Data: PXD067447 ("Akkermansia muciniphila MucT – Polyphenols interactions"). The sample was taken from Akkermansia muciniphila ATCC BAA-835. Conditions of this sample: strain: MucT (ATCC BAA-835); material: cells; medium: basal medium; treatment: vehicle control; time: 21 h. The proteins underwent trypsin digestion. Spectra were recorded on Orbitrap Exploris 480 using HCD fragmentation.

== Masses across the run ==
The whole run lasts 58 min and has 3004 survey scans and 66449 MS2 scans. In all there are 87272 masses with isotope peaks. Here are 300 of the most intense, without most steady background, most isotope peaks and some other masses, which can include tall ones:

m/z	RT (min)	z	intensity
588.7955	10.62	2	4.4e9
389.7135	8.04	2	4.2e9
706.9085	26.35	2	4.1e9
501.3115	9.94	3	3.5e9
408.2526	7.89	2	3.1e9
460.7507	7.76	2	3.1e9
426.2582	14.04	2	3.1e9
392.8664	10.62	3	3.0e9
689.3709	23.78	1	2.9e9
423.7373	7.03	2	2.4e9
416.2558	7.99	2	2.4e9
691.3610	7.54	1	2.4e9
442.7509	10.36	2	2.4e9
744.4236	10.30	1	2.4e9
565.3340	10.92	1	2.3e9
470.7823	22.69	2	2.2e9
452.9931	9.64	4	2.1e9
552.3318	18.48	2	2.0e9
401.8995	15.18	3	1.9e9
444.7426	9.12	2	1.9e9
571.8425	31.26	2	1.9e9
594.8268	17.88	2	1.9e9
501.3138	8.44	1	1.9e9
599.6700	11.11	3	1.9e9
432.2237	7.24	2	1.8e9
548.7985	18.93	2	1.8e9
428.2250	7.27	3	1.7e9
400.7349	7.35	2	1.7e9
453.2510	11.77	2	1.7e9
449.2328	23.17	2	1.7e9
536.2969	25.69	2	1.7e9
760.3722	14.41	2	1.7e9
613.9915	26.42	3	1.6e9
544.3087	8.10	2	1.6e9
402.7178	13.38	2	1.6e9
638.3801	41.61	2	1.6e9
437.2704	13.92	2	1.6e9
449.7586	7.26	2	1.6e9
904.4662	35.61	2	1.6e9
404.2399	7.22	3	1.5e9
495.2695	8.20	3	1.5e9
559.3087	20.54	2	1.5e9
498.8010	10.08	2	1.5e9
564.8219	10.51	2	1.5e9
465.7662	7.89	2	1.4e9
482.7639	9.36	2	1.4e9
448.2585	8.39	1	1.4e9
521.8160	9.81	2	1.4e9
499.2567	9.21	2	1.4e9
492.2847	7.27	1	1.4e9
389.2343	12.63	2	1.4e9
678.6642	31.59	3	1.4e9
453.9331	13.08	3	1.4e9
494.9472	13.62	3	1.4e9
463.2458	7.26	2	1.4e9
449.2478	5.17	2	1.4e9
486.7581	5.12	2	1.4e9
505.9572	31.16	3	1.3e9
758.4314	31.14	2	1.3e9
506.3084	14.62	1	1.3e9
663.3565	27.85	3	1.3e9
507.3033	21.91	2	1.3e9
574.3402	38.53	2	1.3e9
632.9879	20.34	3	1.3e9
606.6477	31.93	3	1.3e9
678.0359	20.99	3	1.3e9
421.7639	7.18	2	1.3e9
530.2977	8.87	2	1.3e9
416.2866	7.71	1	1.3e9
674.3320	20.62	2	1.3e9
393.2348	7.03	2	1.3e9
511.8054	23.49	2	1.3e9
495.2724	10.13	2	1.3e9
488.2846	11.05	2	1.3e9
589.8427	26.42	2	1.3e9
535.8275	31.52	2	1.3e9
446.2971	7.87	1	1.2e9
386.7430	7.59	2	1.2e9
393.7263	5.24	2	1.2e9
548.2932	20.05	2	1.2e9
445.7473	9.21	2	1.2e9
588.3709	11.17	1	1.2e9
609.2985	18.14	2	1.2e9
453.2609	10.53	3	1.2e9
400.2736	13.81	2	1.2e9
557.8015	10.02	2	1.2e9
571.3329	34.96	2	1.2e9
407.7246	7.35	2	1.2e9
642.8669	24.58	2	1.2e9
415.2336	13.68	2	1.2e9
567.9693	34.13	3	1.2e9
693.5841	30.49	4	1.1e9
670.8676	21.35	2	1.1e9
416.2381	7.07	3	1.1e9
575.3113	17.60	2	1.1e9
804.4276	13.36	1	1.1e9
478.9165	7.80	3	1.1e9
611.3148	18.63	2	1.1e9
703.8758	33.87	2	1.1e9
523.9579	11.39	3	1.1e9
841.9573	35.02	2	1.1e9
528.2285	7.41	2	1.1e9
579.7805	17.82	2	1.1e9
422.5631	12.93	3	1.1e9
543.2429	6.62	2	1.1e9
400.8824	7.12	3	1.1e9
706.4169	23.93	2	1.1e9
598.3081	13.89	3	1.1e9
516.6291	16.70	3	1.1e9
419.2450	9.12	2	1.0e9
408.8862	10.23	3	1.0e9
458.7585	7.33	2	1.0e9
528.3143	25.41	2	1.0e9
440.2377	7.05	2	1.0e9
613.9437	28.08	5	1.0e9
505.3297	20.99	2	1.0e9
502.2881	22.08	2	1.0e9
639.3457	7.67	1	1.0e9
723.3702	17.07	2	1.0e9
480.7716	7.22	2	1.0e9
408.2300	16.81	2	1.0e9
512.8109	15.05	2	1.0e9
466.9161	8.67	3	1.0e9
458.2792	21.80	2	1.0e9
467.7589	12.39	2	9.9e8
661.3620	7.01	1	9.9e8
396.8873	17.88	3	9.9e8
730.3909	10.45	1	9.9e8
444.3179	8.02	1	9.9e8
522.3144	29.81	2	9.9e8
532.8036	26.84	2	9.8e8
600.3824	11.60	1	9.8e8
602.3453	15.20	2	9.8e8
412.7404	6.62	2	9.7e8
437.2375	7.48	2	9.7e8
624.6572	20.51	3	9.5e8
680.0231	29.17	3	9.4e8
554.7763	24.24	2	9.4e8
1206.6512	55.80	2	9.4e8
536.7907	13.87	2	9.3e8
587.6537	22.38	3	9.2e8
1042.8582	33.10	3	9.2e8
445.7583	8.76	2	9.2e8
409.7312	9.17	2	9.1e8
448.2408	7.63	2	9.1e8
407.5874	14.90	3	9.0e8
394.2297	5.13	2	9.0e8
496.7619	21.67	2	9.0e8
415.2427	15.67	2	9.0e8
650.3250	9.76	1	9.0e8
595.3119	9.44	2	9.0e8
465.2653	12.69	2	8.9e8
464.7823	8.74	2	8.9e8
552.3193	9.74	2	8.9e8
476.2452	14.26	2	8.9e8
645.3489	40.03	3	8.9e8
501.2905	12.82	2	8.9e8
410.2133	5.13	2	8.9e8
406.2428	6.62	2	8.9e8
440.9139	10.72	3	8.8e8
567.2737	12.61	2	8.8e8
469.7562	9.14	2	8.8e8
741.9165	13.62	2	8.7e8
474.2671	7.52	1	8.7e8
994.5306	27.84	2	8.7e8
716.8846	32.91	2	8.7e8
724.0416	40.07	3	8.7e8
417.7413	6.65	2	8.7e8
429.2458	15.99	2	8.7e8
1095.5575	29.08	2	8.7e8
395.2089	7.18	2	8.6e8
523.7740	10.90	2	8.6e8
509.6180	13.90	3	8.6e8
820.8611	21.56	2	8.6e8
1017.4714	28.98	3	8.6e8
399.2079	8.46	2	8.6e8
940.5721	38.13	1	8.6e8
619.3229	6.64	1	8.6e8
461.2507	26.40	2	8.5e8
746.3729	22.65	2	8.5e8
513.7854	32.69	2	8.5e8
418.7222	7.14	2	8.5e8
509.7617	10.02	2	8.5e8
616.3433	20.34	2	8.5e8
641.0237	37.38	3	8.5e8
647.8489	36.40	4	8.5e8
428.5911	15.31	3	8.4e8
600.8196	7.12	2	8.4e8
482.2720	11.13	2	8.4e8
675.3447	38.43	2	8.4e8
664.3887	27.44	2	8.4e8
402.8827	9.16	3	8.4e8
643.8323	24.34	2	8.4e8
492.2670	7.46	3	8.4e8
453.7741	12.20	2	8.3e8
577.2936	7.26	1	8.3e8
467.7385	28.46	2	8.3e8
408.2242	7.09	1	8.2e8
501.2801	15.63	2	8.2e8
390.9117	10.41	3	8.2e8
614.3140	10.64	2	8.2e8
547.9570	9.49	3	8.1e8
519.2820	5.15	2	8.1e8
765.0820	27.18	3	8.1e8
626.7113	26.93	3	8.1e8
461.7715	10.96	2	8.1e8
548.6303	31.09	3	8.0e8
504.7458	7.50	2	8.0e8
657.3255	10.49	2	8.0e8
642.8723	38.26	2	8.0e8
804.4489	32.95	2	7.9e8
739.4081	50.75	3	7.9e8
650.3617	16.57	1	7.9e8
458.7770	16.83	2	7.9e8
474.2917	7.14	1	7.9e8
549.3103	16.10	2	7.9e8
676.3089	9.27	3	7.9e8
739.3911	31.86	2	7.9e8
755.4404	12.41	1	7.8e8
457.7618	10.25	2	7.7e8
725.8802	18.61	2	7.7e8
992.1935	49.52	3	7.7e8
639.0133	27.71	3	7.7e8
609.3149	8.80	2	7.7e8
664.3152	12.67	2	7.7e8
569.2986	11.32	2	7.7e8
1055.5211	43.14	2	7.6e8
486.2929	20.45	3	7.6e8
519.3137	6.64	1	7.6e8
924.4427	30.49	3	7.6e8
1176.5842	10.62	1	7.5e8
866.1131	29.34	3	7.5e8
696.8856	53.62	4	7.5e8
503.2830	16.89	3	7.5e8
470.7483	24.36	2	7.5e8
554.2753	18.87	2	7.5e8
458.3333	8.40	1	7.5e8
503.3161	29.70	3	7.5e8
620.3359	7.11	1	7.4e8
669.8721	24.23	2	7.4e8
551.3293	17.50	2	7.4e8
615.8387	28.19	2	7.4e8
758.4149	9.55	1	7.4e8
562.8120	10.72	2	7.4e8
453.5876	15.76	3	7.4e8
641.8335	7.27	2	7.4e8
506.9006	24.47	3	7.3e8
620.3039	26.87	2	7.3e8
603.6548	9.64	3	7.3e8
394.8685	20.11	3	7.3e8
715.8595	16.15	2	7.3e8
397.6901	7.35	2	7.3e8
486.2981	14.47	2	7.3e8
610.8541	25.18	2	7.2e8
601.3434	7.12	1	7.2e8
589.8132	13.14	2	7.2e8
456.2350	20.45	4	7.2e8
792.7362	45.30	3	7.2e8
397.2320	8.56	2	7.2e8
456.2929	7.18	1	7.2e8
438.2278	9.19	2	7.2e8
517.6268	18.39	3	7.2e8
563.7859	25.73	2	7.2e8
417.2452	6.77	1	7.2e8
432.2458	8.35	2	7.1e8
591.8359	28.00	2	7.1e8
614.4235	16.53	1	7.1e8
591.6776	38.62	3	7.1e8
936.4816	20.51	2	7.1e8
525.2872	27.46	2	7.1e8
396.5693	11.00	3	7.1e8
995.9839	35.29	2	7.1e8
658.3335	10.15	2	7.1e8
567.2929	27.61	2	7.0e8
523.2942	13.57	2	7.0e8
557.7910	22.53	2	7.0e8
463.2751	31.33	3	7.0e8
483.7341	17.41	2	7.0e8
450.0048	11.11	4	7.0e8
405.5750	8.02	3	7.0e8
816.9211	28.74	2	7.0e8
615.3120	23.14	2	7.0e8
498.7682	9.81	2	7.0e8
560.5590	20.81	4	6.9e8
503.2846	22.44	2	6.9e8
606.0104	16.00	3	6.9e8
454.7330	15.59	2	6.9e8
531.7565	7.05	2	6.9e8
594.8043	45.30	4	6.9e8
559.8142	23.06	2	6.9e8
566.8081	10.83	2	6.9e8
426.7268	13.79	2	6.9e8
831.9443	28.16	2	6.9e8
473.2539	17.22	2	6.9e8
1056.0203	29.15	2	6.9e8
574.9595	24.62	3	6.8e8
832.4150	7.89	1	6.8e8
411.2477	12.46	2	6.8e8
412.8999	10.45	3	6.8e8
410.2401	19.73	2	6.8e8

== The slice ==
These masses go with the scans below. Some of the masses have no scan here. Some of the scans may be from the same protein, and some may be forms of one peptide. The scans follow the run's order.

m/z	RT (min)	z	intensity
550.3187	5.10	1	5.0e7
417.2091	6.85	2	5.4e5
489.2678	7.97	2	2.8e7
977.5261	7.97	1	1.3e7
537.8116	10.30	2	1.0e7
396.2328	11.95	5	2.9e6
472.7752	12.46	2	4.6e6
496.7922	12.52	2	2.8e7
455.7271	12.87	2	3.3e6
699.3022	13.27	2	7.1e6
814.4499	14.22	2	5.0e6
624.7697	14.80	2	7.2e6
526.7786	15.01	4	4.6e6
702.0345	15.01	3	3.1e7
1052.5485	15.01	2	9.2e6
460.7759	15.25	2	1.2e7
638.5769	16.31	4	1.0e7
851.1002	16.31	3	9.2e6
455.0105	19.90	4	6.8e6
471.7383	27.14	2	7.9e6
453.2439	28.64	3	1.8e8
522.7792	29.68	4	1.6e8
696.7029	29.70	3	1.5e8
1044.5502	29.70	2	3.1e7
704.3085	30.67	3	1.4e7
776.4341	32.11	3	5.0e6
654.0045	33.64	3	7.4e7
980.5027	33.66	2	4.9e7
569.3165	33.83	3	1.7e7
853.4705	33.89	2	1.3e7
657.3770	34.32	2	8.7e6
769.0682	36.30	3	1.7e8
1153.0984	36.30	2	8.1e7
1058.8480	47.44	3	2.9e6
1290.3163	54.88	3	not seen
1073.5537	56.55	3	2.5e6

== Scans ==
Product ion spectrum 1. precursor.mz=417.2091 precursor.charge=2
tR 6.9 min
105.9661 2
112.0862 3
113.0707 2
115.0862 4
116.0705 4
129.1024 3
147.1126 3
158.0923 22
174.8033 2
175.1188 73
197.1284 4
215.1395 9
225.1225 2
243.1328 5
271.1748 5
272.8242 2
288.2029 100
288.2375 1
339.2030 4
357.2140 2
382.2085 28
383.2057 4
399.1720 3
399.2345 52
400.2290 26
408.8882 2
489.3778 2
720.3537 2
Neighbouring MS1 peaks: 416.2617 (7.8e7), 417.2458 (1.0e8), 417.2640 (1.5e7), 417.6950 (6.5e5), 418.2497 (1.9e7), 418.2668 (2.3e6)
Annotated peaks: no ion series assigned
Hits: no confident match

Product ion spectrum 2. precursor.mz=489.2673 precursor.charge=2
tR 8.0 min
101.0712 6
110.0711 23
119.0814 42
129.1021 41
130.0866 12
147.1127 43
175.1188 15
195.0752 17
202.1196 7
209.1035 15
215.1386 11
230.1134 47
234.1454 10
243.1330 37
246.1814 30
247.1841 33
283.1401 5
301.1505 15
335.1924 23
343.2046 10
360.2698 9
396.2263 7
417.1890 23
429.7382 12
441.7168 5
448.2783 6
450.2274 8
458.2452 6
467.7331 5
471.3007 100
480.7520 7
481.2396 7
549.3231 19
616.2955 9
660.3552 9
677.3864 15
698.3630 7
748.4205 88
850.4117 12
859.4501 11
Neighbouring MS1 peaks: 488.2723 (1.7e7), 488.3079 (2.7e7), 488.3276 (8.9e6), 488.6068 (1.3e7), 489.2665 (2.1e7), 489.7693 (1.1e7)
Annotated peaks: 147.1127 y1 +K; 234.1454 y2 +S; 335.1924 y3 +T; 448.2783 y4 +I; 549.3231 y5 +T; 677.3864 y6 +Q; 748.4205 y7 +A; 230.1134 b2 +TQ; 301.1505 b3 +A; 129.1021 y1-H2O; 130.0866 y1-NH3; 660.3552 y6-NH3; 859.4501 y8-NH3; 429.7382 y8-H2O 2+; 283.1401 b3-H2O; 202.1196 a2; 480.7520 precursor-NH3 2+; 215.1386 internal TI; 101.0712 imm Q
Hits:
  TQAQTITSK | 0.99

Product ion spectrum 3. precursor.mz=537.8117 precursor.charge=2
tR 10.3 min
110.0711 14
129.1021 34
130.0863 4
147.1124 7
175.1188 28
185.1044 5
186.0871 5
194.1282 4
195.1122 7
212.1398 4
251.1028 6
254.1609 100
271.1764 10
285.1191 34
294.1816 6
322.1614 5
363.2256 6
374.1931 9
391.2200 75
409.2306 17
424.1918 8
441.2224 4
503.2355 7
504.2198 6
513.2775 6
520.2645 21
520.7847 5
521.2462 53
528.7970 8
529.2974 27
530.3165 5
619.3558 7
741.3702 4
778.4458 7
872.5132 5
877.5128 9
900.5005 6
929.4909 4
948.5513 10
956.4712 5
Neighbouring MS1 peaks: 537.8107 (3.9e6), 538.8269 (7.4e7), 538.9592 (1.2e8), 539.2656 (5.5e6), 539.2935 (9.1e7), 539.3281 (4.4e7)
Annotated peaks: 175.1188 y1 +R; 619.3558 y5; 900.5005 b8; 271.1764 y2-NH3; 929.4909 y8-NH3; 872.5132 a8; 528.7970 precursor-H2O 2+; 529.2974 precursor-NH3 2+
Hits:
  KGNRPSFIR | 0.90

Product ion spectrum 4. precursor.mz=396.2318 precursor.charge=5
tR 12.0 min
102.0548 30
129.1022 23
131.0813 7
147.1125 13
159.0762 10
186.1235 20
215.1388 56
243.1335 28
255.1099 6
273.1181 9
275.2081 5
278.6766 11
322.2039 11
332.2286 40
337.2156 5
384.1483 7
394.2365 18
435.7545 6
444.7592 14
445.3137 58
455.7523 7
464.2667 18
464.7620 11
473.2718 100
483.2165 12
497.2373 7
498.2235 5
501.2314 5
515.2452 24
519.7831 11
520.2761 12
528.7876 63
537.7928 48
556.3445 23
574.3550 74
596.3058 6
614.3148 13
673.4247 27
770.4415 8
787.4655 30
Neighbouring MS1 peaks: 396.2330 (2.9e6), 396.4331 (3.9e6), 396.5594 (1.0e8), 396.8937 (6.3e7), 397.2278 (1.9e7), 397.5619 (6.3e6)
Annotated peaks: no ion series assigned
Hits: no reliable match

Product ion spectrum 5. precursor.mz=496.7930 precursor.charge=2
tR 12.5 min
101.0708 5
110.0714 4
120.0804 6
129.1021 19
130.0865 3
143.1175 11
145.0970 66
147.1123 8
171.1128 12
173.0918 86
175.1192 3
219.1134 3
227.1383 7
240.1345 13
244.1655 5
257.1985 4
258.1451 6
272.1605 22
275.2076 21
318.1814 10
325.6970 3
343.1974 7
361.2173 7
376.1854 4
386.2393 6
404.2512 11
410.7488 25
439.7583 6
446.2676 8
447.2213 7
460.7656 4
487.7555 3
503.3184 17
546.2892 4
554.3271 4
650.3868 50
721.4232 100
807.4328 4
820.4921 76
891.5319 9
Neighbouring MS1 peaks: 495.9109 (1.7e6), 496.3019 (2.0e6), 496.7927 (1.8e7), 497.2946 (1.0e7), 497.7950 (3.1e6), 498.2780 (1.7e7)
Annotated peaks: 147.1123 y1 +K; 275.2076 y2 +K; 404.2512 y3 +E; 503.3184 y4 +V; 650.3868 y5 +F; 325.6970 y5 2+; 721.4232 y6 +A; 361.2173 y6 2+; 820.4921 y7 +V; 410.7488 y7 2+; 891.5319 y8 +A; 446.2676 y8 2+; 173.0918 b2 +TA; 272.1605 b3 +V; 343.1974 b4 +A; 129.1021 y1-H2O; 130.0865 y1-NH3; 257.1985 y2-H2O; 386.2393 y3-H2O; 145.0970 a2; 244.1655 a3; 143.1175 internal AV-CO; 171.1128 internal AV; 219.1134 internal AF; 240.1345 internal EK-H2O; 258.1451 internal EK; 318.1814 internal VAF; 376.1854 internal FVE; 447.2213 internal AFVE; 120.0804 imm F
Hits:
  TAVAFVEKK | 0.99

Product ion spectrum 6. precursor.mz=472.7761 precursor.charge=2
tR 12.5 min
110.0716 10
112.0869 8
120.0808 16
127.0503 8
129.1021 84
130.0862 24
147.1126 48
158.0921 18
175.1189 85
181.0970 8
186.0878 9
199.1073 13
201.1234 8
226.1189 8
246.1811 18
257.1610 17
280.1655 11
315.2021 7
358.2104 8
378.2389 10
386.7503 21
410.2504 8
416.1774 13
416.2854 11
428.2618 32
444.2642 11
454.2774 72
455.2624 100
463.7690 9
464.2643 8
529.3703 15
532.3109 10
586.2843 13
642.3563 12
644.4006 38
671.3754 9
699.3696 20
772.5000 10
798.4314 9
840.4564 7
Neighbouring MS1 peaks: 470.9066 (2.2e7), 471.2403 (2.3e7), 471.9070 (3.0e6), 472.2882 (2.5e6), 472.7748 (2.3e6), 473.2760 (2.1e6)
Annotated peaks: 147.1126 y1 +K; 246.1811 y2 +V; 416.2854 y4 +GI; 529.3703 y5 +L; 644.4006 y6 +D; 772.5000 y7 +K; 386.7503 y7 2+; 444.2642 y8 2+ +D; 416.1774 b4; 586.2843 b6 +LG; 699.3696 b7 +I; 798.4314 b8 +V; 129.1021 y1-H2O; 130.0862 y1-NH3; 378.2389 y7-NH3 2+; 671.3754 a7; 463.7690 precursor-H2O 2+; 464.2643 precursor-NH3 2+
Hits:
  GDKDLGIVK | 0.99

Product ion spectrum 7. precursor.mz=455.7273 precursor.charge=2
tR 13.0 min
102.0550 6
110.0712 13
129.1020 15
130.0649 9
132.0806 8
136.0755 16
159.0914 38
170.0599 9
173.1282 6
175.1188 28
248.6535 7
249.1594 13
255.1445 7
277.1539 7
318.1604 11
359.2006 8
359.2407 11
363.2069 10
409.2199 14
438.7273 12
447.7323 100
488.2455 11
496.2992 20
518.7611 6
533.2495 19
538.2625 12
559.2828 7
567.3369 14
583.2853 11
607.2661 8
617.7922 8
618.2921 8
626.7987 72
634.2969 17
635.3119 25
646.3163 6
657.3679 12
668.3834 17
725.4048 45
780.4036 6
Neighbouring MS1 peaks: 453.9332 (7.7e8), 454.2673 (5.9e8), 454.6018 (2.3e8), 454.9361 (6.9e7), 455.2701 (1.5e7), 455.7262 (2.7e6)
Annotated peaks: 175.1188 y1 +R; 533.2495 y4 +PSC(pam); 634.2969 y5 +T; 277.1539 b2 +YL; 249.1594 a2; 136.0755 imm Y
Hits:
  YLTPSC(pam)R | 0.40

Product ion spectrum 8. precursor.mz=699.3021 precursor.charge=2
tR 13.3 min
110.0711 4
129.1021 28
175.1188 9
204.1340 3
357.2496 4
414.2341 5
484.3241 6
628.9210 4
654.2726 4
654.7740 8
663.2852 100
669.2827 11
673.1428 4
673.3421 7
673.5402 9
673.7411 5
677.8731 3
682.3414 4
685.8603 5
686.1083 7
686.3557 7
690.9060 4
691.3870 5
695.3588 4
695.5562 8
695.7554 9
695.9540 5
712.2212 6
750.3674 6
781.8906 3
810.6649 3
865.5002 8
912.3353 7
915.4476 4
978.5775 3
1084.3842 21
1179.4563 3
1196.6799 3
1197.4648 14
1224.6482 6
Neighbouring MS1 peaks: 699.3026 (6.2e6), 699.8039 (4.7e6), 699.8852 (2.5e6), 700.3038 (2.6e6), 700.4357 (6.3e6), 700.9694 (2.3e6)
Annotated peaks: no ion series assigned
Hits: no peptide assigned

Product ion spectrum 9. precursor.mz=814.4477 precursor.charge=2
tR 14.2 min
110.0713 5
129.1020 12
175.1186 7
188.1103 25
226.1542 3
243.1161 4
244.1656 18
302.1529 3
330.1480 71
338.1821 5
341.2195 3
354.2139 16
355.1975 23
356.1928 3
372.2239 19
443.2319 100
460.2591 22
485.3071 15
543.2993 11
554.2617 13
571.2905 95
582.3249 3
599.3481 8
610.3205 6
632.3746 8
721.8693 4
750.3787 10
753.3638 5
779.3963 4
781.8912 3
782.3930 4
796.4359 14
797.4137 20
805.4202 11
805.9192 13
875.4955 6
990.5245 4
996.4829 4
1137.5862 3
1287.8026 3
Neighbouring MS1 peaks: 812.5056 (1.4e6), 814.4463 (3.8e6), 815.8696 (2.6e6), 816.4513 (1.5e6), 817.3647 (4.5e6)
Annotated peaks: no ion series assigned
Hits: no reliable match

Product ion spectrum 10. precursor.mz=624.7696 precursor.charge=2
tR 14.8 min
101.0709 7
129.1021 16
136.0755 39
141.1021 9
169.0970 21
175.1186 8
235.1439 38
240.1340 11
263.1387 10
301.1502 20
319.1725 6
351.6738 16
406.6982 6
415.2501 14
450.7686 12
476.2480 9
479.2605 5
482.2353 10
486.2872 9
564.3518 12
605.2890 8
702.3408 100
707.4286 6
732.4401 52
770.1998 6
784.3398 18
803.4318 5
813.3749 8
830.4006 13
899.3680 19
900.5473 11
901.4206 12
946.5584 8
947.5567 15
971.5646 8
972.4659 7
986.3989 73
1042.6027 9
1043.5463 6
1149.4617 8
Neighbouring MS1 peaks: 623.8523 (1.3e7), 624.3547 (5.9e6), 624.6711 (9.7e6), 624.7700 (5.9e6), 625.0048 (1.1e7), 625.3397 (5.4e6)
Annotated peaks: no ion series assigned
Hits: none found
Seems to contain ions of: KPQPIPAPAAAQPEETAR, charge 3, m/z 624.67; its peaks: 175.1186 y1; 476.2480 y4; 564.3518 b5; 605.2890 y5; 702.3408 y6; 732.4401 b7; 830.4006 y7; 971.5646 b10; 1042.6027 b11

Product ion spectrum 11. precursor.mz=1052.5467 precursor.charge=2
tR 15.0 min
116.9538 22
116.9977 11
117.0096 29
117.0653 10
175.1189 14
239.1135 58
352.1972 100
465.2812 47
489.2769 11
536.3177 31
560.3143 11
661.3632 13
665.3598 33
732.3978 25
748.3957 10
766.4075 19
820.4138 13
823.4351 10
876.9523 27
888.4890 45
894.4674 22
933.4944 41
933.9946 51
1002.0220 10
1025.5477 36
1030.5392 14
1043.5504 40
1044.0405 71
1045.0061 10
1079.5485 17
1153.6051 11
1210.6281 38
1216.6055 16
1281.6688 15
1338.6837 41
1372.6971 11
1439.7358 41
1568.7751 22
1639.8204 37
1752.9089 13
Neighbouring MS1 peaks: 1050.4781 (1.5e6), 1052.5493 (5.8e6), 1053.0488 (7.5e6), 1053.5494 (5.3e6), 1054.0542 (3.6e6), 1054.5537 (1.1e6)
Annotated peaks: 175.1189 y1 +R; 489.2769 y5; 560.3143 y6 +A; 661.3632 y7 +T; 732.3978 y8 +A; 888.4890 y10 +GV; 1025.5477 y11 +H; 1153.6051 y12 +Q; 1210.6281 y13 +G; 1281.6688 y14 +A; 1338.6837 y15 +G; 1439.7358 y16 +T; 1568.7751 y17 +E; 1639.8204 y18 +A; 820.4138 y18 2+; 1752.9089 y19 +I; 876.9523 y19 2+; 933.4944 y20 2+ +L; 1002.0220 y21 2+ +H; 239.1135 b2 +TH; 352.1972 b3 +L; 465.2812 b4 +I; 536.3177 b5 +A; 665.3598 b6 +E; 766.4075 b7 +T; 823.4351 b8 +G; 894.4674 b9 +A; 1079.5485 b11 +GQ; 1216.6055 b12 +H; 1372.6971 b14 +GV; 748.3957 b7-H2O; 1043.5504 precursor-H2O 2+; 1044.0405 precursor-NH3 2+; 933.9946 y20 2+ iso1
Hits:
  THLIAETGAGQHGVATATAAAR | 0.99

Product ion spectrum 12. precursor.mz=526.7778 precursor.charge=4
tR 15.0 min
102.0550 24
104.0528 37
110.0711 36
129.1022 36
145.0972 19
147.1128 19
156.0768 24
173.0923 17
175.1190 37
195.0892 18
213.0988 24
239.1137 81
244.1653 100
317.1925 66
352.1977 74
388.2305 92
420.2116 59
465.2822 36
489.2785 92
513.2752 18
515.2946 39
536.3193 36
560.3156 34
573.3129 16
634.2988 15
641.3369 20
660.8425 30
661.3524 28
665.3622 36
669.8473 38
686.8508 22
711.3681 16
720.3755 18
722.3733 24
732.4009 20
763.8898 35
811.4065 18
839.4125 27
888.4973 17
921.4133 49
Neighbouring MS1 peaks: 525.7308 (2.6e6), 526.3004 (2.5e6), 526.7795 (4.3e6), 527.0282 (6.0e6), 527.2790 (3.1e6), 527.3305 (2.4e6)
The same neutral mass as scan 11, in a different charge state and at about the same time. Recurring here: scan 11's b4, b5, b6, y1, y5, y6, y8 and y10.
Annotated peaks: 175.1190 y1 +R; 317.1925 y3 +AA; 388.2305 y4 +A; 489.2785 y5 +T; 560.3156 y6 +A; 732.4009 y8 +AT; 888.4973 y10 +GV; 513.2752 y11 2+ +H; 641.3369 y14 2+ +AGQ; 669.8473 y15 2+ +G; 720.3755 y16 2+ +T; 239.1137 b2 +TH; 352.1977 b3 +L; 465.2822 b4 +I; 536.3193 b5 +A; 665.3622 b6 +E; 686.8508 b14 2+; 722.3733 b15 2+ +A; 660.8425 y15-H2O 2+; 711.3681 y16-H2O 2+; 811.4065 y18-H2O 2+; 763.8898 b16-H2O 2+; 145.0972 internal AT-CO; 173.0923 internal AT; 195.0892 internal HG; 102.0550 imm E; 110.0711 imm H
Hits:
  THLIAETGAGQHGVATATAAAR | 0.99

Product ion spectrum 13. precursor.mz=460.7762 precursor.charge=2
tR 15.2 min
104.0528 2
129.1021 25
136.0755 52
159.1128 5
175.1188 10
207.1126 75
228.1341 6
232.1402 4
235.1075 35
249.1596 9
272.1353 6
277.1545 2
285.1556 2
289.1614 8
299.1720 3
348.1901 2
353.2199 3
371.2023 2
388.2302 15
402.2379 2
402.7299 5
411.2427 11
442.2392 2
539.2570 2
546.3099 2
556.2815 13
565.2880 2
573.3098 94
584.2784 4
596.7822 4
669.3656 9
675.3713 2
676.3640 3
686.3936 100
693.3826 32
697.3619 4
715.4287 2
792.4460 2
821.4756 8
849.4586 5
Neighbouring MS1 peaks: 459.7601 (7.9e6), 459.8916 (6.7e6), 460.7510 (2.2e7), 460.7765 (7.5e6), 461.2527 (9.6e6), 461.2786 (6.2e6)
Annotated peaks: 546.3099 y4; 693.3826 y5 +F; 821.4756 y6 +K; 411.2427 y6 2+; 129.1021 y1-H2O; 676.3640 y5-NH3; 402.7299 y6-NH3 2+
Hits:
  VKFRWGK | 0.90
Probable co-eluting peptide: AYLNAVNR, charge 2, m/z 460.75; its peaks: 175.1188 y1; 235.1075 b2; 289.1614 y2; 348.1901 b3; 388.2302 y3; 573.3098 y5; 686.3936 y6; 849.4586 y7

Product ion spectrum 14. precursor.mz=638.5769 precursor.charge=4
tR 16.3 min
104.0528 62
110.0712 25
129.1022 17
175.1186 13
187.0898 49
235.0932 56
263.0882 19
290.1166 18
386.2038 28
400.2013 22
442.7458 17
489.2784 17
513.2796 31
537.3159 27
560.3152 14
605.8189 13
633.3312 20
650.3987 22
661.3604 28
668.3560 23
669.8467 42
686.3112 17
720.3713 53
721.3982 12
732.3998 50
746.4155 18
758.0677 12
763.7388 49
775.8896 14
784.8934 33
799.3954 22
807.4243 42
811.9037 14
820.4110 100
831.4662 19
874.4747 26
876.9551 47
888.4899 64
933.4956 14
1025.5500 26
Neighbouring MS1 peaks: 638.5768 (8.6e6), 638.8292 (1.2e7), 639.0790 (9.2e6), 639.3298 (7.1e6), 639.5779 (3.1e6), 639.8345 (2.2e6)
Against scan 12, this peptide measures about 447.20 Da heavier. Recurring here: that scan's y1, y5, y6, y8, y10, y11 2+, y15 2+ and y16 2+. Shifted by that mass: scan 12's b2 to 686.3112 (b6 here), b3 to 799.3954 (b7 here).
Annotated peaks: 175.1186 y1 +R; 489.2784 y5; 560.3152 y6 +A; 661.3604 y7 +T; 732.3998 y8 +A; 831.4662 y9 +V; 888.4899 y10 +G; 1025.5500 y11 +H; 513.2796 y11 2+; 605.8189 y13 2+ +GQ; 669.8467 y15 2+ +GA; 720.3713 y16 2+ +T; 784.8934 y17 2+ +E; 820.4110 y18 2+ +A; 876.9551 y19 2+ +I; 933.4956 y20 2+ +L; 668.3560 y21 3+ +H; 763.7388 y24 3+ +GKT; 807.4243 y25 3+ +M; 263.0882 b2 +MM; 686.3112 b6; 799.3954 b7 +L; 400.2013 b7 2+; 775.8896 y17-H2O 2+; 811.9037 y18-NH3 2+; 235.0932 a2; 104.0528 imm M; 110.0712 imm H
Hits:
  MMGKTHLIAETGAGQHGVATATAAAR | 0.99
Probable co-eluting peptide: SMAIQLSGGEKR, charge 2, m/z 638.84; its peaks: 290.1166 b3; 633.3312 y6; 746.4155 y7; 874.4747 y8

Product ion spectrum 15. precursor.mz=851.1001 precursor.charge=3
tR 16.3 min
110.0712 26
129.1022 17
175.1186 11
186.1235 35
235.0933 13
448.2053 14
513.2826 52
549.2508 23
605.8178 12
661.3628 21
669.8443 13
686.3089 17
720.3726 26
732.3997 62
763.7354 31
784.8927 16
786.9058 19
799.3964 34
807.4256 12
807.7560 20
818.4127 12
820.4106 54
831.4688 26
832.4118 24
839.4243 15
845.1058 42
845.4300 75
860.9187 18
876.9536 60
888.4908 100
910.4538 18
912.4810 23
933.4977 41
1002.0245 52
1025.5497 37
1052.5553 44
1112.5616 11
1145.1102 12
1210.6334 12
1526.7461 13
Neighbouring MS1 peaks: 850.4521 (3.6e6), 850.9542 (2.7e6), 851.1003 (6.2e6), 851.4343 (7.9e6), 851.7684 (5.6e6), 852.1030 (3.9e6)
Same neutral mass as scan 14, at another charge and at about the same time. Shared peaks include that scan's y13 2+, y15 2+, y16 2+, y17 2+, y18 2+, y19 2+, y20 2+ and y25 3+.
Annotated peaks: 175.1186 y1 +R; 661.3628 y7; 732.3997 y8 +A; 831.4688 y9 +V; 888.4908 y10 +G; 1025.5497 y11 +H; 513.2826 y11 2+; 1210.6334 y13 +GQ; 605.8178 y13 2+; 669.8443 y15 2+ +GA; 720.3726 y16 2+ +T; 784.8927 y17 2+ +E; 820.4106 y18 2+ +A; 876.9536 y19 2+ +I; 933.4977 y20 2+ +L; 1002.0245 y21 2+ +H; 1052.5553 y22 2+ +T; 1145.1102 y24 2+ +GK; 807.4256 y25 3+ +M; 448.2053 b4; 549.2508 b5 +T; 686.3089 b6 +H; 799.3964 b7 +L; 912.4810 b8 +I; 1112.5616 b10 +AE; 1526.7461 b15; 832.4118 b16 2+ +H; 860.9187 b17 2+ +G; 910.4538 b18 2+ +V; 235.0933 a2; 845.1058 precursor-H2O 3+; 845.4300 precursor-NH3 3+; 186.1235 internal GK; 110.0712 imm H; 807.7560 y25 3+ iso1
Hits:
  MMGKTHLIAETGAGQHGVATATAAAR | 0.99

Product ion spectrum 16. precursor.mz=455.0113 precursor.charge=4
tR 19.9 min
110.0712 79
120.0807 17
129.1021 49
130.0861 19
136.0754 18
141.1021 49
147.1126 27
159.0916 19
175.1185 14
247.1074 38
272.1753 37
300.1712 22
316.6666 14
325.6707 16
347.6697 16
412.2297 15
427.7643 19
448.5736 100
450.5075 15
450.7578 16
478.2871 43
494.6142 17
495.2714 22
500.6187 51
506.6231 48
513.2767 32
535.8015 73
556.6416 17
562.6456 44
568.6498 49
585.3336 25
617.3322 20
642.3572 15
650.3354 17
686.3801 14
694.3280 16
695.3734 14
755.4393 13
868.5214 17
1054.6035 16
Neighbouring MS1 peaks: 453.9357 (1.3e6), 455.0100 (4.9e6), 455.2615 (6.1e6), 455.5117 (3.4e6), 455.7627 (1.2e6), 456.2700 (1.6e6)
Annotated peaks: 147.1126 y1 +K; 412.2297 y4 +GAH; 513.2767 y5 +T; 650.3354 y6 +H; 325.6707 y6 2+; 506.6231 y13 3+; 568.6498 y14 3+ +W; 300.1712 b2 +LW; 1054.6035 b8; 129.1021 y1-H2O; 130.0861 y1-NH3; 495.2714 y5-H2O; 316.6666 y6-H2O 2+; 272.1753 a2; 450.5075 precursor-H2O 4+; 110.0712 imm H; 159.0916 imm W; 450.7578 precursor-H2O 4+ iso1
Hits:
  LWLKREDLLHTGAHK | 0.99

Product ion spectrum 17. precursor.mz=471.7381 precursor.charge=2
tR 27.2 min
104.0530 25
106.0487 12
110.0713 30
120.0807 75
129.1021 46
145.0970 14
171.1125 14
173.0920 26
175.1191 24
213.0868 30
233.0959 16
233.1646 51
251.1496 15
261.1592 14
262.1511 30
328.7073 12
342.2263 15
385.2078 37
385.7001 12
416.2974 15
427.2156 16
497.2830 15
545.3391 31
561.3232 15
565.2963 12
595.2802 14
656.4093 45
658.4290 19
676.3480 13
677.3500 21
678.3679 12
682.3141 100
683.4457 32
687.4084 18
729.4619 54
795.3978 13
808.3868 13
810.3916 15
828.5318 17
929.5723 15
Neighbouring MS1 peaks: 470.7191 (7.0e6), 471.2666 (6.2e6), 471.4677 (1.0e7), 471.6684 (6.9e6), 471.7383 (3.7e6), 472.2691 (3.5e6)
Annotated peaks: 175.1191 y1 +R; 262.1511 y2 +S; 595.2802 y5 +FAD; 682.3141 y6 +S; 795.3978 y7 +L; 261.1592 b2 +FL; 233.1646 a2; 120.0807 imm F
Hits:
  FLSFADSR | 0.99
Probable co-eluting peptide: LGVDPTAPDIHLGHTVAIEKLR, charge 5, m/z 471.27; its peaks: 171.1125 b2; 385.2078 b4; 416.2974 y3; 545.3391 y4; 729.4619 y6; 828.5318 y7; 929.5723 y8

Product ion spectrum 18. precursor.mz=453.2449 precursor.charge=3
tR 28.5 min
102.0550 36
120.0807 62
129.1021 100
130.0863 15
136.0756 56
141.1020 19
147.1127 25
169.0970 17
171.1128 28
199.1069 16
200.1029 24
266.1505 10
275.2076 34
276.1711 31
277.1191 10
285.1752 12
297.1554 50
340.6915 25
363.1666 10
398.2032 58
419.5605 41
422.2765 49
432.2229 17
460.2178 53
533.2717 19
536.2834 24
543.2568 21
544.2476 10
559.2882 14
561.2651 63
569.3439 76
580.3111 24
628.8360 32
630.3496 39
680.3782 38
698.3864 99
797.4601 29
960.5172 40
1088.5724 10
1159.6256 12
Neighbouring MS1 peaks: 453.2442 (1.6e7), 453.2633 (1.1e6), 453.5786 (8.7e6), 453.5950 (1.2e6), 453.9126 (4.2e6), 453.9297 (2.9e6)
Annotated peaks: 147.1127 y1 +K; 275.2076 y2 +K; 422.2765 y3 +F; 569.3439 y4 +F; 285.1752 y4 2+; 698.3864 y5 +E; 797.4601 y6 +V; 960.5172 y7 +Y; 1088.5724 y8 +Q; 580.3111 y9 2+ +A; 628.8360 y10 2+ +P; 419.5605 y10 3+; 199.1069 b2 +TP; 398.2032 b4 +AQ; 561.2651 b5 +Y; 129.1021 y1-H2O; 130.0863 y1-NH3; 680.3782 y5-H2O; 340.6915 y5-H2O 2+; 536.2834 y8-NH3 2+; 543.2568 b5-H2O; 171.1128 a2; 533.2717 a5; 141.1020 internal PA-CO; 169.0970 internal PA; 200.1029 internal AQ; 276.1711 internal FK; 277.1191 internal EF; 297.1554 internal PAQ; 363.1666 internal AQY; 460.2178 internal PAQY; 559.2882 internal PAQYV; 102.0550 imm E; 120.0807 imm F; 136.0756 imm Y
Hits:
  TPAQYVEFFKK | 0.99

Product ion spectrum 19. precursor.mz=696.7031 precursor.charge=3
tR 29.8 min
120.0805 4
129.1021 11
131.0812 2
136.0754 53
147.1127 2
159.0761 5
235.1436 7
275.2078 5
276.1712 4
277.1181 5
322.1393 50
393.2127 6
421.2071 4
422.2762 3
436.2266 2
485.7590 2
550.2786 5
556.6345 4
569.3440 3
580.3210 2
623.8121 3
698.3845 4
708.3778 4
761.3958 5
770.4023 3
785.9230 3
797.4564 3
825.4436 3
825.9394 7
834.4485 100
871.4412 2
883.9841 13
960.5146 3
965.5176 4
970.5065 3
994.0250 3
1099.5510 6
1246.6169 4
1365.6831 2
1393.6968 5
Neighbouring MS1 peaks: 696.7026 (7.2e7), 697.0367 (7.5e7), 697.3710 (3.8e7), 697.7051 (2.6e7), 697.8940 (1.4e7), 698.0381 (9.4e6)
Compared with scan 18, this peptide measures about 730.37 Da heavier. The peaks in common include scan 18's y1, y2, y3, y4, y5, y6 and y7. Shifted by that mass, divided by the ion's charge: scan 18's y10 2+ to 994.0250 (y17 2+ here).
Annotated peaks: 147.1127 y1 +K; 275.2078 y2 +K; 422.2762 y3 +F; 569.3440 y4 +F; 698.3845 y5 +E; 797.4564 y6 +V; 960.5146 y7 +Y; 785.9230 y13 2+; 834.4485 y14 2+ +P; 883.9841 y15 2+ +V; 965.5176 y16 2+ +Y; 994.0250 y17 2+ +G; 159.0761 b2 +TG; 322.1393 b3 +Y; 421.2071 b4 +V; 129.1021 y1-H2O; 825.4436 y14-H2O 2+; 825.9394 y14-NH3 2+; 131.0812 a2; 393.2127 a4; 276.1712 internal FK; 277.1181 internal EF; 580.3210 internal PGRTPA; 120.0805 imm F; 136.0754 imm Y
Hits:
  TGYVPGRTPAQYVEFFKK | 0.99

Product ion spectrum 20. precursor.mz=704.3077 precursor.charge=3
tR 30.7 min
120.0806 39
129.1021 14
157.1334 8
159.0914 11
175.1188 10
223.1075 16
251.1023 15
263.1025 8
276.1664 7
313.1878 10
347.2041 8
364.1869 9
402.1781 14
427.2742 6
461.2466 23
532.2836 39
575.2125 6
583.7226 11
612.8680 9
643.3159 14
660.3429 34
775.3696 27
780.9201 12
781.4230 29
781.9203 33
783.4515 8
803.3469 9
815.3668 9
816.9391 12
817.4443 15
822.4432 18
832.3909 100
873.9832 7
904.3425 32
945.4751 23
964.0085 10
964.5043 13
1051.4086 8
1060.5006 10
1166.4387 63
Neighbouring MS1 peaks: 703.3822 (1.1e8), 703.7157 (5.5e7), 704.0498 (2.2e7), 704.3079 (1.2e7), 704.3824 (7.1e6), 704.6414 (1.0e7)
Annotated peaks: 1060.5006 y9; 1051.4086 b9; 129.1021 y1-H2O; 120.0806 imm F
Hits:
  DRMMMEADASYPQYGFAK | 0.50

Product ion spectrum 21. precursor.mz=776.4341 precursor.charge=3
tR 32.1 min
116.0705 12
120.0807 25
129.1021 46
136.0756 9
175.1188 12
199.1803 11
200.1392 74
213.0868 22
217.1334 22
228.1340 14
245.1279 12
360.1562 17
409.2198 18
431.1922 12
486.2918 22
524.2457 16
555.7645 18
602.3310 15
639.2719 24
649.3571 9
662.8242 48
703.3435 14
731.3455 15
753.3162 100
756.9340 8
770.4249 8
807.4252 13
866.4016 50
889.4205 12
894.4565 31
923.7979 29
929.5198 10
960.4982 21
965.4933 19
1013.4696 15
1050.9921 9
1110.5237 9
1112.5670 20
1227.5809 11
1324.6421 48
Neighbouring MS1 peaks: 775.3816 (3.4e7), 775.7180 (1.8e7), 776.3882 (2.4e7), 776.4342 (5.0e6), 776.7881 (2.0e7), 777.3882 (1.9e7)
Annotated peaks: 129.1021 y1-H2O; 200.1392 y2-H2O; 770.4249 precursor-H2O 3+
Hits:
  EDLLHTGAHKINNALGQALLAK | 0.50
Probable co-eluting peptide: MGVKEGTPFKKPIVEFSYKDDSLGDPFINDDYAR, charge 5, m/z 776.59; its peaks: 175.1188 y1; 409.2198 y3; 524.2457 y4; 639.2719 y5; 703.3435 b7; 753.3162 y6; 866.4016 y7; 1013.4696 y8; 1110.5237 y9

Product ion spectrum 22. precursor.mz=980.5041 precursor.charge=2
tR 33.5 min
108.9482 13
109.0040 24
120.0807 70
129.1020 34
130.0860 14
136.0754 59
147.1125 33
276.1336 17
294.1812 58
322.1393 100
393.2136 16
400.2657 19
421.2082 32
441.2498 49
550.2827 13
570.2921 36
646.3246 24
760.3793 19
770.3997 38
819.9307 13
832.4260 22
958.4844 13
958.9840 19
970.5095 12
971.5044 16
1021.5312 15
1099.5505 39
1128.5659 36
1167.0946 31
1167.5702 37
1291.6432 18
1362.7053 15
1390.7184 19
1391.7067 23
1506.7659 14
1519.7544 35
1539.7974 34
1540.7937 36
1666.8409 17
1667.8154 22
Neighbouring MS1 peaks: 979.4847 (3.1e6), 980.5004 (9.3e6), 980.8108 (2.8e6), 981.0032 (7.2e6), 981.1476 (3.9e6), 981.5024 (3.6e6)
Relative to scan 19, the neutral mass is about 128.09 Da lighter. Recurring here: that scan's b3, b4 and y1. Shifted by that mass, divided by the ion's charge: that scan's y3 to 294.1812 (y2 here), y4 to 441.2498 (y3 here), y5 to 570.2921 (y4 here), y14 2+ to 770.3997 (y13 2+ here), y15 2+ to 819.9307 (y14 2+ here).
Annotated peaks: 147.1125 y1 +K; 294.1812 y2 +F; 441.2498 y3 +F; 570.2921 y4 +E; 1539.7974 y13; 770.3997 y13 2+; 819.9307 y14 2+ +V; 322.1393 b3 +TGY; 421.2082 b4 +V; 832.4260 b8; 1291.6432 b12; 646.3246 b12 2+; 1390.7184 b13 +V; 1519.7544 b14 +E; 760.3793 b14 2+; 129.1020 y1-H2O; 130.0860 y1-NH3; 393.2136 a4; 971.5044 precursor-H2O 2+; 120.0807 imm F; 136.0754 imm Y; 1540.7937 y13 iso1
Hits:
  TGYVPGRTPAQYVEFFK | 0.99

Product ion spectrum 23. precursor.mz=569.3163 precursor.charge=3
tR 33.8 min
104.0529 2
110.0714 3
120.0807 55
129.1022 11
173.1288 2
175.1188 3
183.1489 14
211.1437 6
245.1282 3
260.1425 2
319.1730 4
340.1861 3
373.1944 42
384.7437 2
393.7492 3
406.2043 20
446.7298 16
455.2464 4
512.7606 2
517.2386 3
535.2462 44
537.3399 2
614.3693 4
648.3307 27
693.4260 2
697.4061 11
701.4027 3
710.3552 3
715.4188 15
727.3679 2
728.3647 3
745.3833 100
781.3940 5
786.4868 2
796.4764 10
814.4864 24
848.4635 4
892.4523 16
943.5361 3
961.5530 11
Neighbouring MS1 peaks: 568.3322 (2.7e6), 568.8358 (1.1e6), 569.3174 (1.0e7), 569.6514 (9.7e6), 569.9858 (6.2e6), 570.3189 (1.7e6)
Annotated peaks: 175.1188 y1 +R; 319.1730 y3 +GS; 406.2043 y4 +S; 535.2462 y5 +E; 648.3307 y6 +I; 745.3833 y7 +P; 373.1944 y7 2+; 892.4523 y8 +F; 446.7298 y8 2+; 260.1425 b2 +MK; 614.3693 b6; 715.4188 b7 +T; 814.4864 b8 +V; 961.5530 b9 +F; 517.2386 y5-H2O; 727.3679 y7-H2O; 697.4061 b7-H2O; 796.4764 b8-H2O; 943.5361 b9-H2O; 786.4868 a8; 183.1489 internal PI-CO; 211.1437 internal PI; 245.1282 internal FP; 340.1861 internal PIE; 104.0529 imm M; 120.0807 imm F
Hits:
  MKLLGATVFPIESGSR | 0.99

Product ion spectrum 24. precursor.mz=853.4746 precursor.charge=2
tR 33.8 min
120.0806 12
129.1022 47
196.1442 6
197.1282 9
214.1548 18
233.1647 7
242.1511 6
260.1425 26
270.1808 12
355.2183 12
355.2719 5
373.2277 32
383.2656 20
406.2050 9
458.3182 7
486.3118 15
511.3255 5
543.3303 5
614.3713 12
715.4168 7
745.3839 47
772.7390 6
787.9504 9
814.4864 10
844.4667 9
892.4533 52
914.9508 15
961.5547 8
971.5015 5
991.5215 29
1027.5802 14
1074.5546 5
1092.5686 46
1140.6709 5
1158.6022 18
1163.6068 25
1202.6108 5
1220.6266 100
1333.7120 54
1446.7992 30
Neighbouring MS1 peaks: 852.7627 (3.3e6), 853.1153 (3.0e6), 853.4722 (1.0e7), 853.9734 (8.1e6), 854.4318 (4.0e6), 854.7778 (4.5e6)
Same neutral mass as scan 23, in a different charge state and at about the same time. The peaks in common include scan 23's b2, b6, b7, b8, b9, y4, y7 and y8.
Annotated peaks: 406.2050 y4; 745.3839 y7 +PIE; 892.4533 y8 +F; 991.5215 y9 +V; 1092.5686 y10 +T; 1163.6068 y11 +A; 1220.6266 y12 +G; 1333.7120 y13 +L; 1446.7992 y14 +L; 787.9504 y15 2+ +K; 260.1425 b2 +MK; 373.2277 b3 +L; 486.3118 b4 +L; 543.3303 b5 +G; 614.3713 b6 +A; 715.4168 b7 +T; 814.4864 b8 +V; 961.5547 b9 +F; 1074.5546 y10-H2O; 1202.6108 y12-H2O; 355.2183 b3-H2O; 458.3182 a4; 844.4667 precursor-H2O 2+; 242.1511 internal LGA; 355.2719 internal KLL; 120.0806 imm F
Hits:
  MKLLGATVFPIESGSR | 0.90

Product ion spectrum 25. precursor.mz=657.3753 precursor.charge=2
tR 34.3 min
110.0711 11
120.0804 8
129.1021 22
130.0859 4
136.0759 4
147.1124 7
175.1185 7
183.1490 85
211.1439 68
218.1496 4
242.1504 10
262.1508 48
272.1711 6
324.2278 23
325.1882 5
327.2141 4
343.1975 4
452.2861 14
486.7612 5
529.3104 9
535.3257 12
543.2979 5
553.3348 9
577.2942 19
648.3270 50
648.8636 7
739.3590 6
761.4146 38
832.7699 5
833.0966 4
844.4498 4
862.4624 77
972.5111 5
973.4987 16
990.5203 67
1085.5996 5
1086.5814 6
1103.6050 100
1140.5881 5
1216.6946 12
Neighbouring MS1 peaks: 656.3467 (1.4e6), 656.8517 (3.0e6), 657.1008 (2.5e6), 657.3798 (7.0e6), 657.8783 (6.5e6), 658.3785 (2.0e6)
Annotated peaks: 175.1185 y1 +R; 262.1508 y2 +S; 577.2942 y5 +SLD; 648.3270 y6 +A; 761.4146 y7 +I; 862.4624 y8 +T; 990.5203 y9 +Q; 1103.6050 y10 +L; 1216.6946 y11 +I; 211.1439 b2 +PI; 324.2278 b3 +L; 452.2861 b4 +Q; 553.3348 b5 +T; 844.4498 y8-H2O; 972.5111 y9-H2O; 973.4987 y9-NH3; 486.7612 y9-H2O 2+; 1085.5996 y10-H2O; 1086.5814 y10-NH3; 543.2979 y10-H2O 2+; 535.3257 b5-H2O; 183.1490 a2; 648.8636 precursor-NH3 2+; 242.1504 internal LQ; 325.1882 internal LQT-H2O; 343.1975 internal LQT
Hits:
  PILQTIASLDSR | 0.99

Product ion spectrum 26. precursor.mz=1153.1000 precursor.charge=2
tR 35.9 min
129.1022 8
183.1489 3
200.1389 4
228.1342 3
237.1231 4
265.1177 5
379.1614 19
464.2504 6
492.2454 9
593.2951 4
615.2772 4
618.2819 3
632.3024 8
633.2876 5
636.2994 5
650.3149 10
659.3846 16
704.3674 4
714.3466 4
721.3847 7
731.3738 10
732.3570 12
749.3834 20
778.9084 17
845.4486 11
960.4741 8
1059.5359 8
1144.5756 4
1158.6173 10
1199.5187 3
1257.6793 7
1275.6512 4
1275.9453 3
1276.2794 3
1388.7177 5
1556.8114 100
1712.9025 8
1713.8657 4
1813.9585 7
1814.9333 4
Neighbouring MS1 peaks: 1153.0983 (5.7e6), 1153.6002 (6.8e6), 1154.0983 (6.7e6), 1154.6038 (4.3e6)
Annotated peaks: 659.3846 y6; 845.4486 y8 +AD; 960.4741 y9 +D; 1059.5359 y10 +V; 1158.6173 y11 +V; 1257.6793 y12 +V; 1388.7177 y13 +M; 1556.8114 y15 +PA; 778.9084 y15 2+; 1712.9025 y17 +GV; 1813.9585 y18 +T; 265.1177 b2 +TY; 379.1614 b3 +N; 492.2454 b4 +I; 593.2951 b5 +T; 650.3149 b6 +G; 749.3834 b7 +V; 721.3847 y14-H2O 2+; 632.3024 b6-H2O; 633.2876 b6-NH3; 731.3738 b7-H2O; 732.3570 b7-NH3; 237.1231 a2; 464.2504 a4; 1144.5756 precursor-NH3 2+; 200.1389 internal NI-CO; 228.1342 internal NI
Hits:
  TYNITGVPAMVVVDADGKELGR | 0.99

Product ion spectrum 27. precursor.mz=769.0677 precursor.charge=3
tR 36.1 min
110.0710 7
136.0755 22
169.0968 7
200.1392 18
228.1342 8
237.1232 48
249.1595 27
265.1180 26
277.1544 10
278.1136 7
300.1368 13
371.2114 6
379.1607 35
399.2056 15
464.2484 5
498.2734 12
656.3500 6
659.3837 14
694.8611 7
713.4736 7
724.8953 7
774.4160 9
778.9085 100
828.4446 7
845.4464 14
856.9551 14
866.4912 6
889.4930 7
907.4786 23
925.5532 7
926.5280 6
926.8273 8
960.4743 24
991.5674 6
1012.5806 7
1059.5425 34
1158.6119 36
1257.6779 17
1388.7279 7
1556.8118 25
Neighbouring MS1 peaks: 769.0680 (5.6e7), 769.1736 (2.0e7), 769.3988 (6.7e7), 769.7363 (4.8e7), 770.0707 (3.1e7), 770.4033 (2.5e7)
The same neutral mass as scan 26, in a different charge state and at about the same time. The peaks in common include scan 26's y8, y9, y10, y11, y12, y13, y15 and y15 2+.
Annotated peaks: 659.3837 y6; 774.4160 y7 +D; 845.4464 y8 +A; 960.4743 y9 +D; 1059.5425 y10 +V; 1158.6119 y11 +V; 1257.6779 y12 +V; 1388.7279 y13 +M; 694.8611 y13 2+; 1556.8118 y15 +PA; 778.9085 y15 2+; 828.4446 y16 2+ +V; 856.9551 y17 2+ +G; 907.4786 y18 2+ +T; 265.1180 b2 +TY; 379.1607 b3 +N; 237.1232 a2; 169.0968 internal PA; 200.1392 internal NI-CO; 228.1342 internal NI; 278.1136 internal YN; 300.1368 internal PAM; 399.2056 internal VPAM; 498.2734 internal PAMVV; 136.0755 imm Y
Hits:
  TYNITGVPAMVVVDADGKELGR | 0.99

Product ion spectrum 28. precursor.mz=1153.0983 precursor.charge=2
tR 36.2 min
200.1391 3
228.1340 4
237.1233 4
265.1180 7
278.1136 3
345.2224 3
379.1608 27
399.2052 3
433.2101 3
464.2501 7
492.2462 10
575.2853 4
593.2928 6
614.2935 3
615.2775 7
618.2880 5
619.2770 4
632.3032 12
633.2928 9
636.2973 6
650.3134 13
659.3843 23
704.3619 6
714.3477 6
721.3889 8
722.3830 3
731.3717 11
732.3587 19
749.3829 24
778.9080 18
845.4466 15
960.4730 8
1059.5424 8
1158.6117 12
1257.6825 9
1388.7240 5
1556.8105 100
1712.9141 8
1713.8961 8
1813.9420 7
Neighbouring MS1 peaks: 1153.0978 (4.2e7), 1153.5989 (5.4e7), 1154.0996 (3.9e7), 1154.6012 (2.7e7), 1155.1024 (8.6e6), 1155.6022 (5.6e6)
The same neutral mass as scan 27, at another charge and at about the same time. Shared peaks include scan 27's y8, y9, y10, y11, y12, y13, y15 and y15 2+.
Annotated peaks: 345.2224 y3 +LGR; 659.3843 y6 +GKE; 845.4466 y8 +AD; 960.4730 y9 +D; 1059.5424 y10 +V; 1158.6117 y11 +V; 1257.6825 y12 +V; 1388.7240 y13 +M; 1556.8105 y15 +PA; 778.9080 y15 2+; 1712.9141 y17 +GV; 1813.9420 y18 +T; 265.1180 b2 +TY; 379.1608 b3 +N; 492.2462 b4 +I; 593.2928 b5 +T; 650.3134 b6 +G; 749.3829 b7 +V; 575.2853 b5-H2O; 632.3032 b6-H2O; 633.2928 b6-NH3; 731.3717 b7-H2O; 732.3587 b7-NH3; 237.1233 a2; 464.2501 a4; 721.3889 a7; 200.1391 internal NI-CO; 228.1340 internal NI; 278.1136 internal YN; 399.2052 internal VPAM
Hits:
  TYNITGVPAMVVVDADGKELGR | 0.99

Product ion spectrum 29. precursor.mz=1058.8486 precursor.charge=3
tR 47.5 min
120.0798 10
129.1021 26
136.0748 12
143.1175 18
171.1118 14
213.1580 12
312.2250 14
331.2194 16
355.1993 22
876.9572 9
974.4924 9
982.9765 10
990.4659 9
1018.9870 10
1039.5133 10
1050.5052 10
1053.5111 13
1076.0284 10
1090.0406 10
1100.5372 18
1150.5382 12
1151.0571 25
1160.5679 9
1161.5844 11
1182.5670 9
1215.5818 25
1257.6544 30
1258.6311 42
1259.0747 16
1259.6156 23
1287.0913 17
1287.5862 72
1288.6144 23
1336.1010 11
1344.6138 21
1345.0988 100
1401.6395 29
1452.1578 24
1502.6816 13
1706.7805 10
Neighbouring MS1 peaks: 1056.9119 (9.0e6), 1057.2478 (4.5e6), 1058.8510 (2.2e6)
Annotated peaks: 331.2194 y2 +RR; 1018.9870 y16 2+; 1100.5372 y17 2+ +Y; 1151.0571 y18 2+ +T; 1215.5818 y19 2+ +E; 1259.0747 y20 2+ +S; 1287.5862 y21 2+ +G; 1345.0988 y22 2+ +D; 1401.6395 y23 2+ +L; 1452.1578 y24 2+ +T; 1502.6816 y25 2+ +T; 171.1118 b2 +GI; 1336.1010 y22-H2O 2+; 355.1993 b4-H2O; 143.1175 a2; 120.0798 imm F; 136.0748 imm Y
Hits:
  GITTLDGSETYAEN(deam)WEQLSLFPFQDRR | 0.25
  GITTLDGSETYAENWEQ(deam)LSLFPFQDRR | 0.20
  GITTLDGSETYAENWEQLSLFPFQ(deam)DRR | 0.20
The peaks do not settle the modification site.

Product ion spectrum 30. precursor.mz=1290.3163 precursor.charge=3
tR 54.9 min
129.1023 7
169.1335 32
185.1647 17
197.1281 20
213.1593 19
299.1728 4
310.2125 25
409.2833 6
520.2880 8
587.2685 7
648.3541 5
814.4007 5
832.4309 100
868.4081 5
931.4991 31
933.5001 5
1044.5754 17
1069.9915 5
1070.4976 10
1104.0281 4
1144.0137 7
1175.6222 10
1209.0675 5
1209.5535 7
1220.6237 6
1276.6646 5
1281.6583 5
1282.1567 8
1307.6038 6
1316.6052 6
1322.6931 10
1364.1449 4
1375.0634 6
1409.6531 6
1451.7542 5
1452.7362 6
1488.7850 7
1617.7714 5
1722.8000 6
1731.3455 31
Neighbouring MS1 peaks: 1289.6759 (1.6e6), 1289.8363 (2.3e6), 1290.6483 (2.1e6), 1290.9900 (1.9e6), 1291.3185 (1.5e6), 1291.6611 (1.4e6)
Annotated peaks: 520.2880 y4; 648.3541 y6 +GA; 832.4309 y8 +PS; 931.4991 y9 +V; 1044.5754 y10 +I; 1175.6222 y11 +M; 1322.6931 y12 +F; 213.1593 b2 +VL; 310.2125 b3 +P; 409.2833 b4 +V; 185.1647 a2; 169.1335 internal PV-CO; 197.1281 internal PV; 587.2685 internal PMMNI
Hits:
  VLPVPMMNIINGGAHSDAPIDFQEFMIVPSGAPTFR | 0.90

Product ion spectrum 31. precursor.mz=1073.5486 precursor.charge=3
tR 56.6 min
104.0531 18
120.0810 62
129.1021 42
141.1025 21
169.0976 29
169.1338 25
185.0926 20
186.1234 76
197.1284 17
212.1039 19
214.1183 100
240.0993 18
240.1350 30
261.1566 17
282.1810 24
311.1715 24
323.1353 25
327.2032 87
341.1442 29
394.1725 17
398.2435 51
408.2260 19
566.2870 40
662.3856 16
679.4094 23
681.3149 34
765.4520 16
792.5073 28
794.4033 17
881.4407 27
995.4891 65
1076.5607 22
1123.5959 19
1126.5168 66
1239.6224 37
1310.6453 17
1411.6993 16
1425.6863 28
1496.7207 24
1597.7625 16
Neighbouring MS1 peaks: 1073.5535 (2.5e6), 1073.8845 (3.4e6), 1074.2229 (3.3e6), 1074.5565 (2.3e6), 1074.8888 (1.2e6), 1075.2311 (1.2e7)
Annotated peaks: 261.1566 y2 +NK; 408.2260 y3 +F; 566.2870 y5 +GT; 681.3149 y6 +D; 794.4033 y7 +L; 881.4407 y8 +S; 995.4891 y9 +N; 1126.5168 y10 +M; 1239.6224 y11 +L; 1310.6453 y12 +A; 1425.6863 y13 +D; 1496.7207 y14 +A; 1597.7625 y15 +T; 214.1183 b2 +NV; 327.2032 b3 +I; 398.2435 b4 +A; 679.4094 b7 +PAL; 792.5073 b8 +I; 129.1021 y1-H2O; 662.3856 b7-NH3; 186.1234 a2; 141.1025 internal AP-CO; 169.0976 internal AP; 240.1350 internal APA; 282.1810 internal IAP; 104.0531 imm M; 120.0810 imm F
Hits:
  NVIAPALIGLEATEQTTADALMNSLDGTFNK | 0.99

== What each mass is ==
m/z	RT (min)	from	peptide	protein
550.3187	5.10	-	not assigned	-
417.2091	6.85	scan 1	not assigned	-
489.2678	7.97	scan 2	TQAQTITSK	Squalene/phytoene synthase (B2UL13)
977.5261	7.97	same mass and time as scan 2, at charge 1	TQAQTITSK	Squalene/phytoene synthase (B2UL13)
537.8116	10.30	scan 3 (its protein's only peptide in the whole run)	KGNRPSFIR	dtd (rests on one peptide)
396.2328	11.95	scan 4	not assigned	-
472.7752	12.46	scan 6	GDKDLGIVK	trpB
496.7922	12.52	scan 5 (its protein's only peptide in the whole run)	TAVAFVEKK	Translation initiation factor IF-1 (B2UKM5) (rests on one peptide)
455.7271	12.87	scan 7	YLTPSC(pam)R (only a guess)	Uncharacterized protein (B2UQ59), if the peptide is right
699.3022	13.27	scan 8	not assigned	-
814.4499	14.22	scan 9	not assigned	-
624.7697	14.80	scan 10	not assigned	-
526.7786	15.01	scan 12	THLIAETGAGQHGVATATAAAR	trpB
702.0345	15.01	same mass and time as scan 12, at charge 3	THLIAETGAGQHGVATATAAAR	trpB
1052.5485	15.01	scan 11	THLIAETGAGQHGVATATAAAR	trpB
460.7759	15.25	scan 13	VKFRWGK	Thioredoxin domain-containing protein (B2UP96)
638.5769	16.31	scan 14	MMGKTHLIAETGAGQHGVATATAAAR	trpB
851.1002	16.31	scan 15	MMGKTHLIAETGAGQHGVATATAAAR	trpB
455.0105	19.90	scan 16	LWLKREDLLHTGAHK	trpB
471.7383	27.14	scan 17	FLSFADSR	Uncharacterized protein (B2UQ59)
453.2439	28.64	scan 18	TPAQYVEFFKK	Thioredoxin domain-containing protein (B2UP96)
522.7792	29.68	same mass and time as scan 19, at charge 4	TGYVPGRTPAQYVEFFKK	Thioredoxin domain-containing protein (B2UP96)
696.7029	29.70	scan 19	TGYVPGRTPAQYVEFFKK	Thioredoxin domain-containing protein (B2UP96)
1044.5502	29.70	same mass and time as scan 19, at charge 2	TGYVPGRTPAQYVEFFKK	Thioredoxin domain-containing protein (B2UP96)
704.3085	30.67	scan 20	DRMMMEADASYPQYGFAK (only a guess)	rnhB, if the peptide is right
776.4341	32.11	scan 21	EDLLHTGAHKINNALGQALLAK (uncertain)	trpB, if the peptide is right
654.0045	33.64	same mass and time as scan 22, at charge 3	TGYVPGRTPAQYVEFFK	Thioredoxin domain-containing protein (B2UP96)
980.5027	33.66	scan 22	TGYVPGRTPAQYVEFFK	Thioredoxin domain-containing protein (B2UP96)
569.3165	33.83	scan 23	MKLLGATVFPIESGSR	trpB
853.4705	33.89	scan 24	MKLLGATVFPIESGSR	trpB
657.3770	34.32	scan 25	PILQTIASLDSR	Glycosyl transferase group 1 (B2UPM0)
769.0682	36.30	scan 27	TYNITGVPAMVVVDADGKELGR	Thioredoxin domain-containing protein (B2UP96)
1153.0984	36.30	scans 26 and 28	TYNITGVPAMVVVDADGKELGR	Thioredoxin domain-containing protein (B2UP96)
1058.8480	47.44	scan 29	GITTLDGSETYAEN(deam)WEQLSLFPFQDRR (only a guess)	Uncharacterized protein (B2UQ59), if the peptide is right
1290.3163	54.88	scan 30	VLPVPMMNIINGGAHSDAPIDFQEFMIVPSGAPTFR	eno
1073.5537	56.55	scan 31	NVIAPALIGLEATEQTTADALMNSLDGTFNK	eno

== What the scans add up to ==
- Scans 6, 11, 12, 14, 15, 16, 23 and 24: 5 peptides of Tryptophan synthase beta chain (trpB, B2ULG9). These scans cover residues 71-85, 98-123, 147-162 and 377-385 of its 390 residues. Scan 21 may belong here too.
- Scans 13, 18, 19, 22, 26, 27 and 28: 5 peptides of Thioredoxin domain-containing protein (Amuc_2057, B2UP96). These scans cover residues 43-49 and 119-158 of its 167 residues.
- Scans 30 and 31: 2 peptides of Enolase (eno, B2UQE2). These scans cover residues 75-105 and 143-178 of its 429 residues.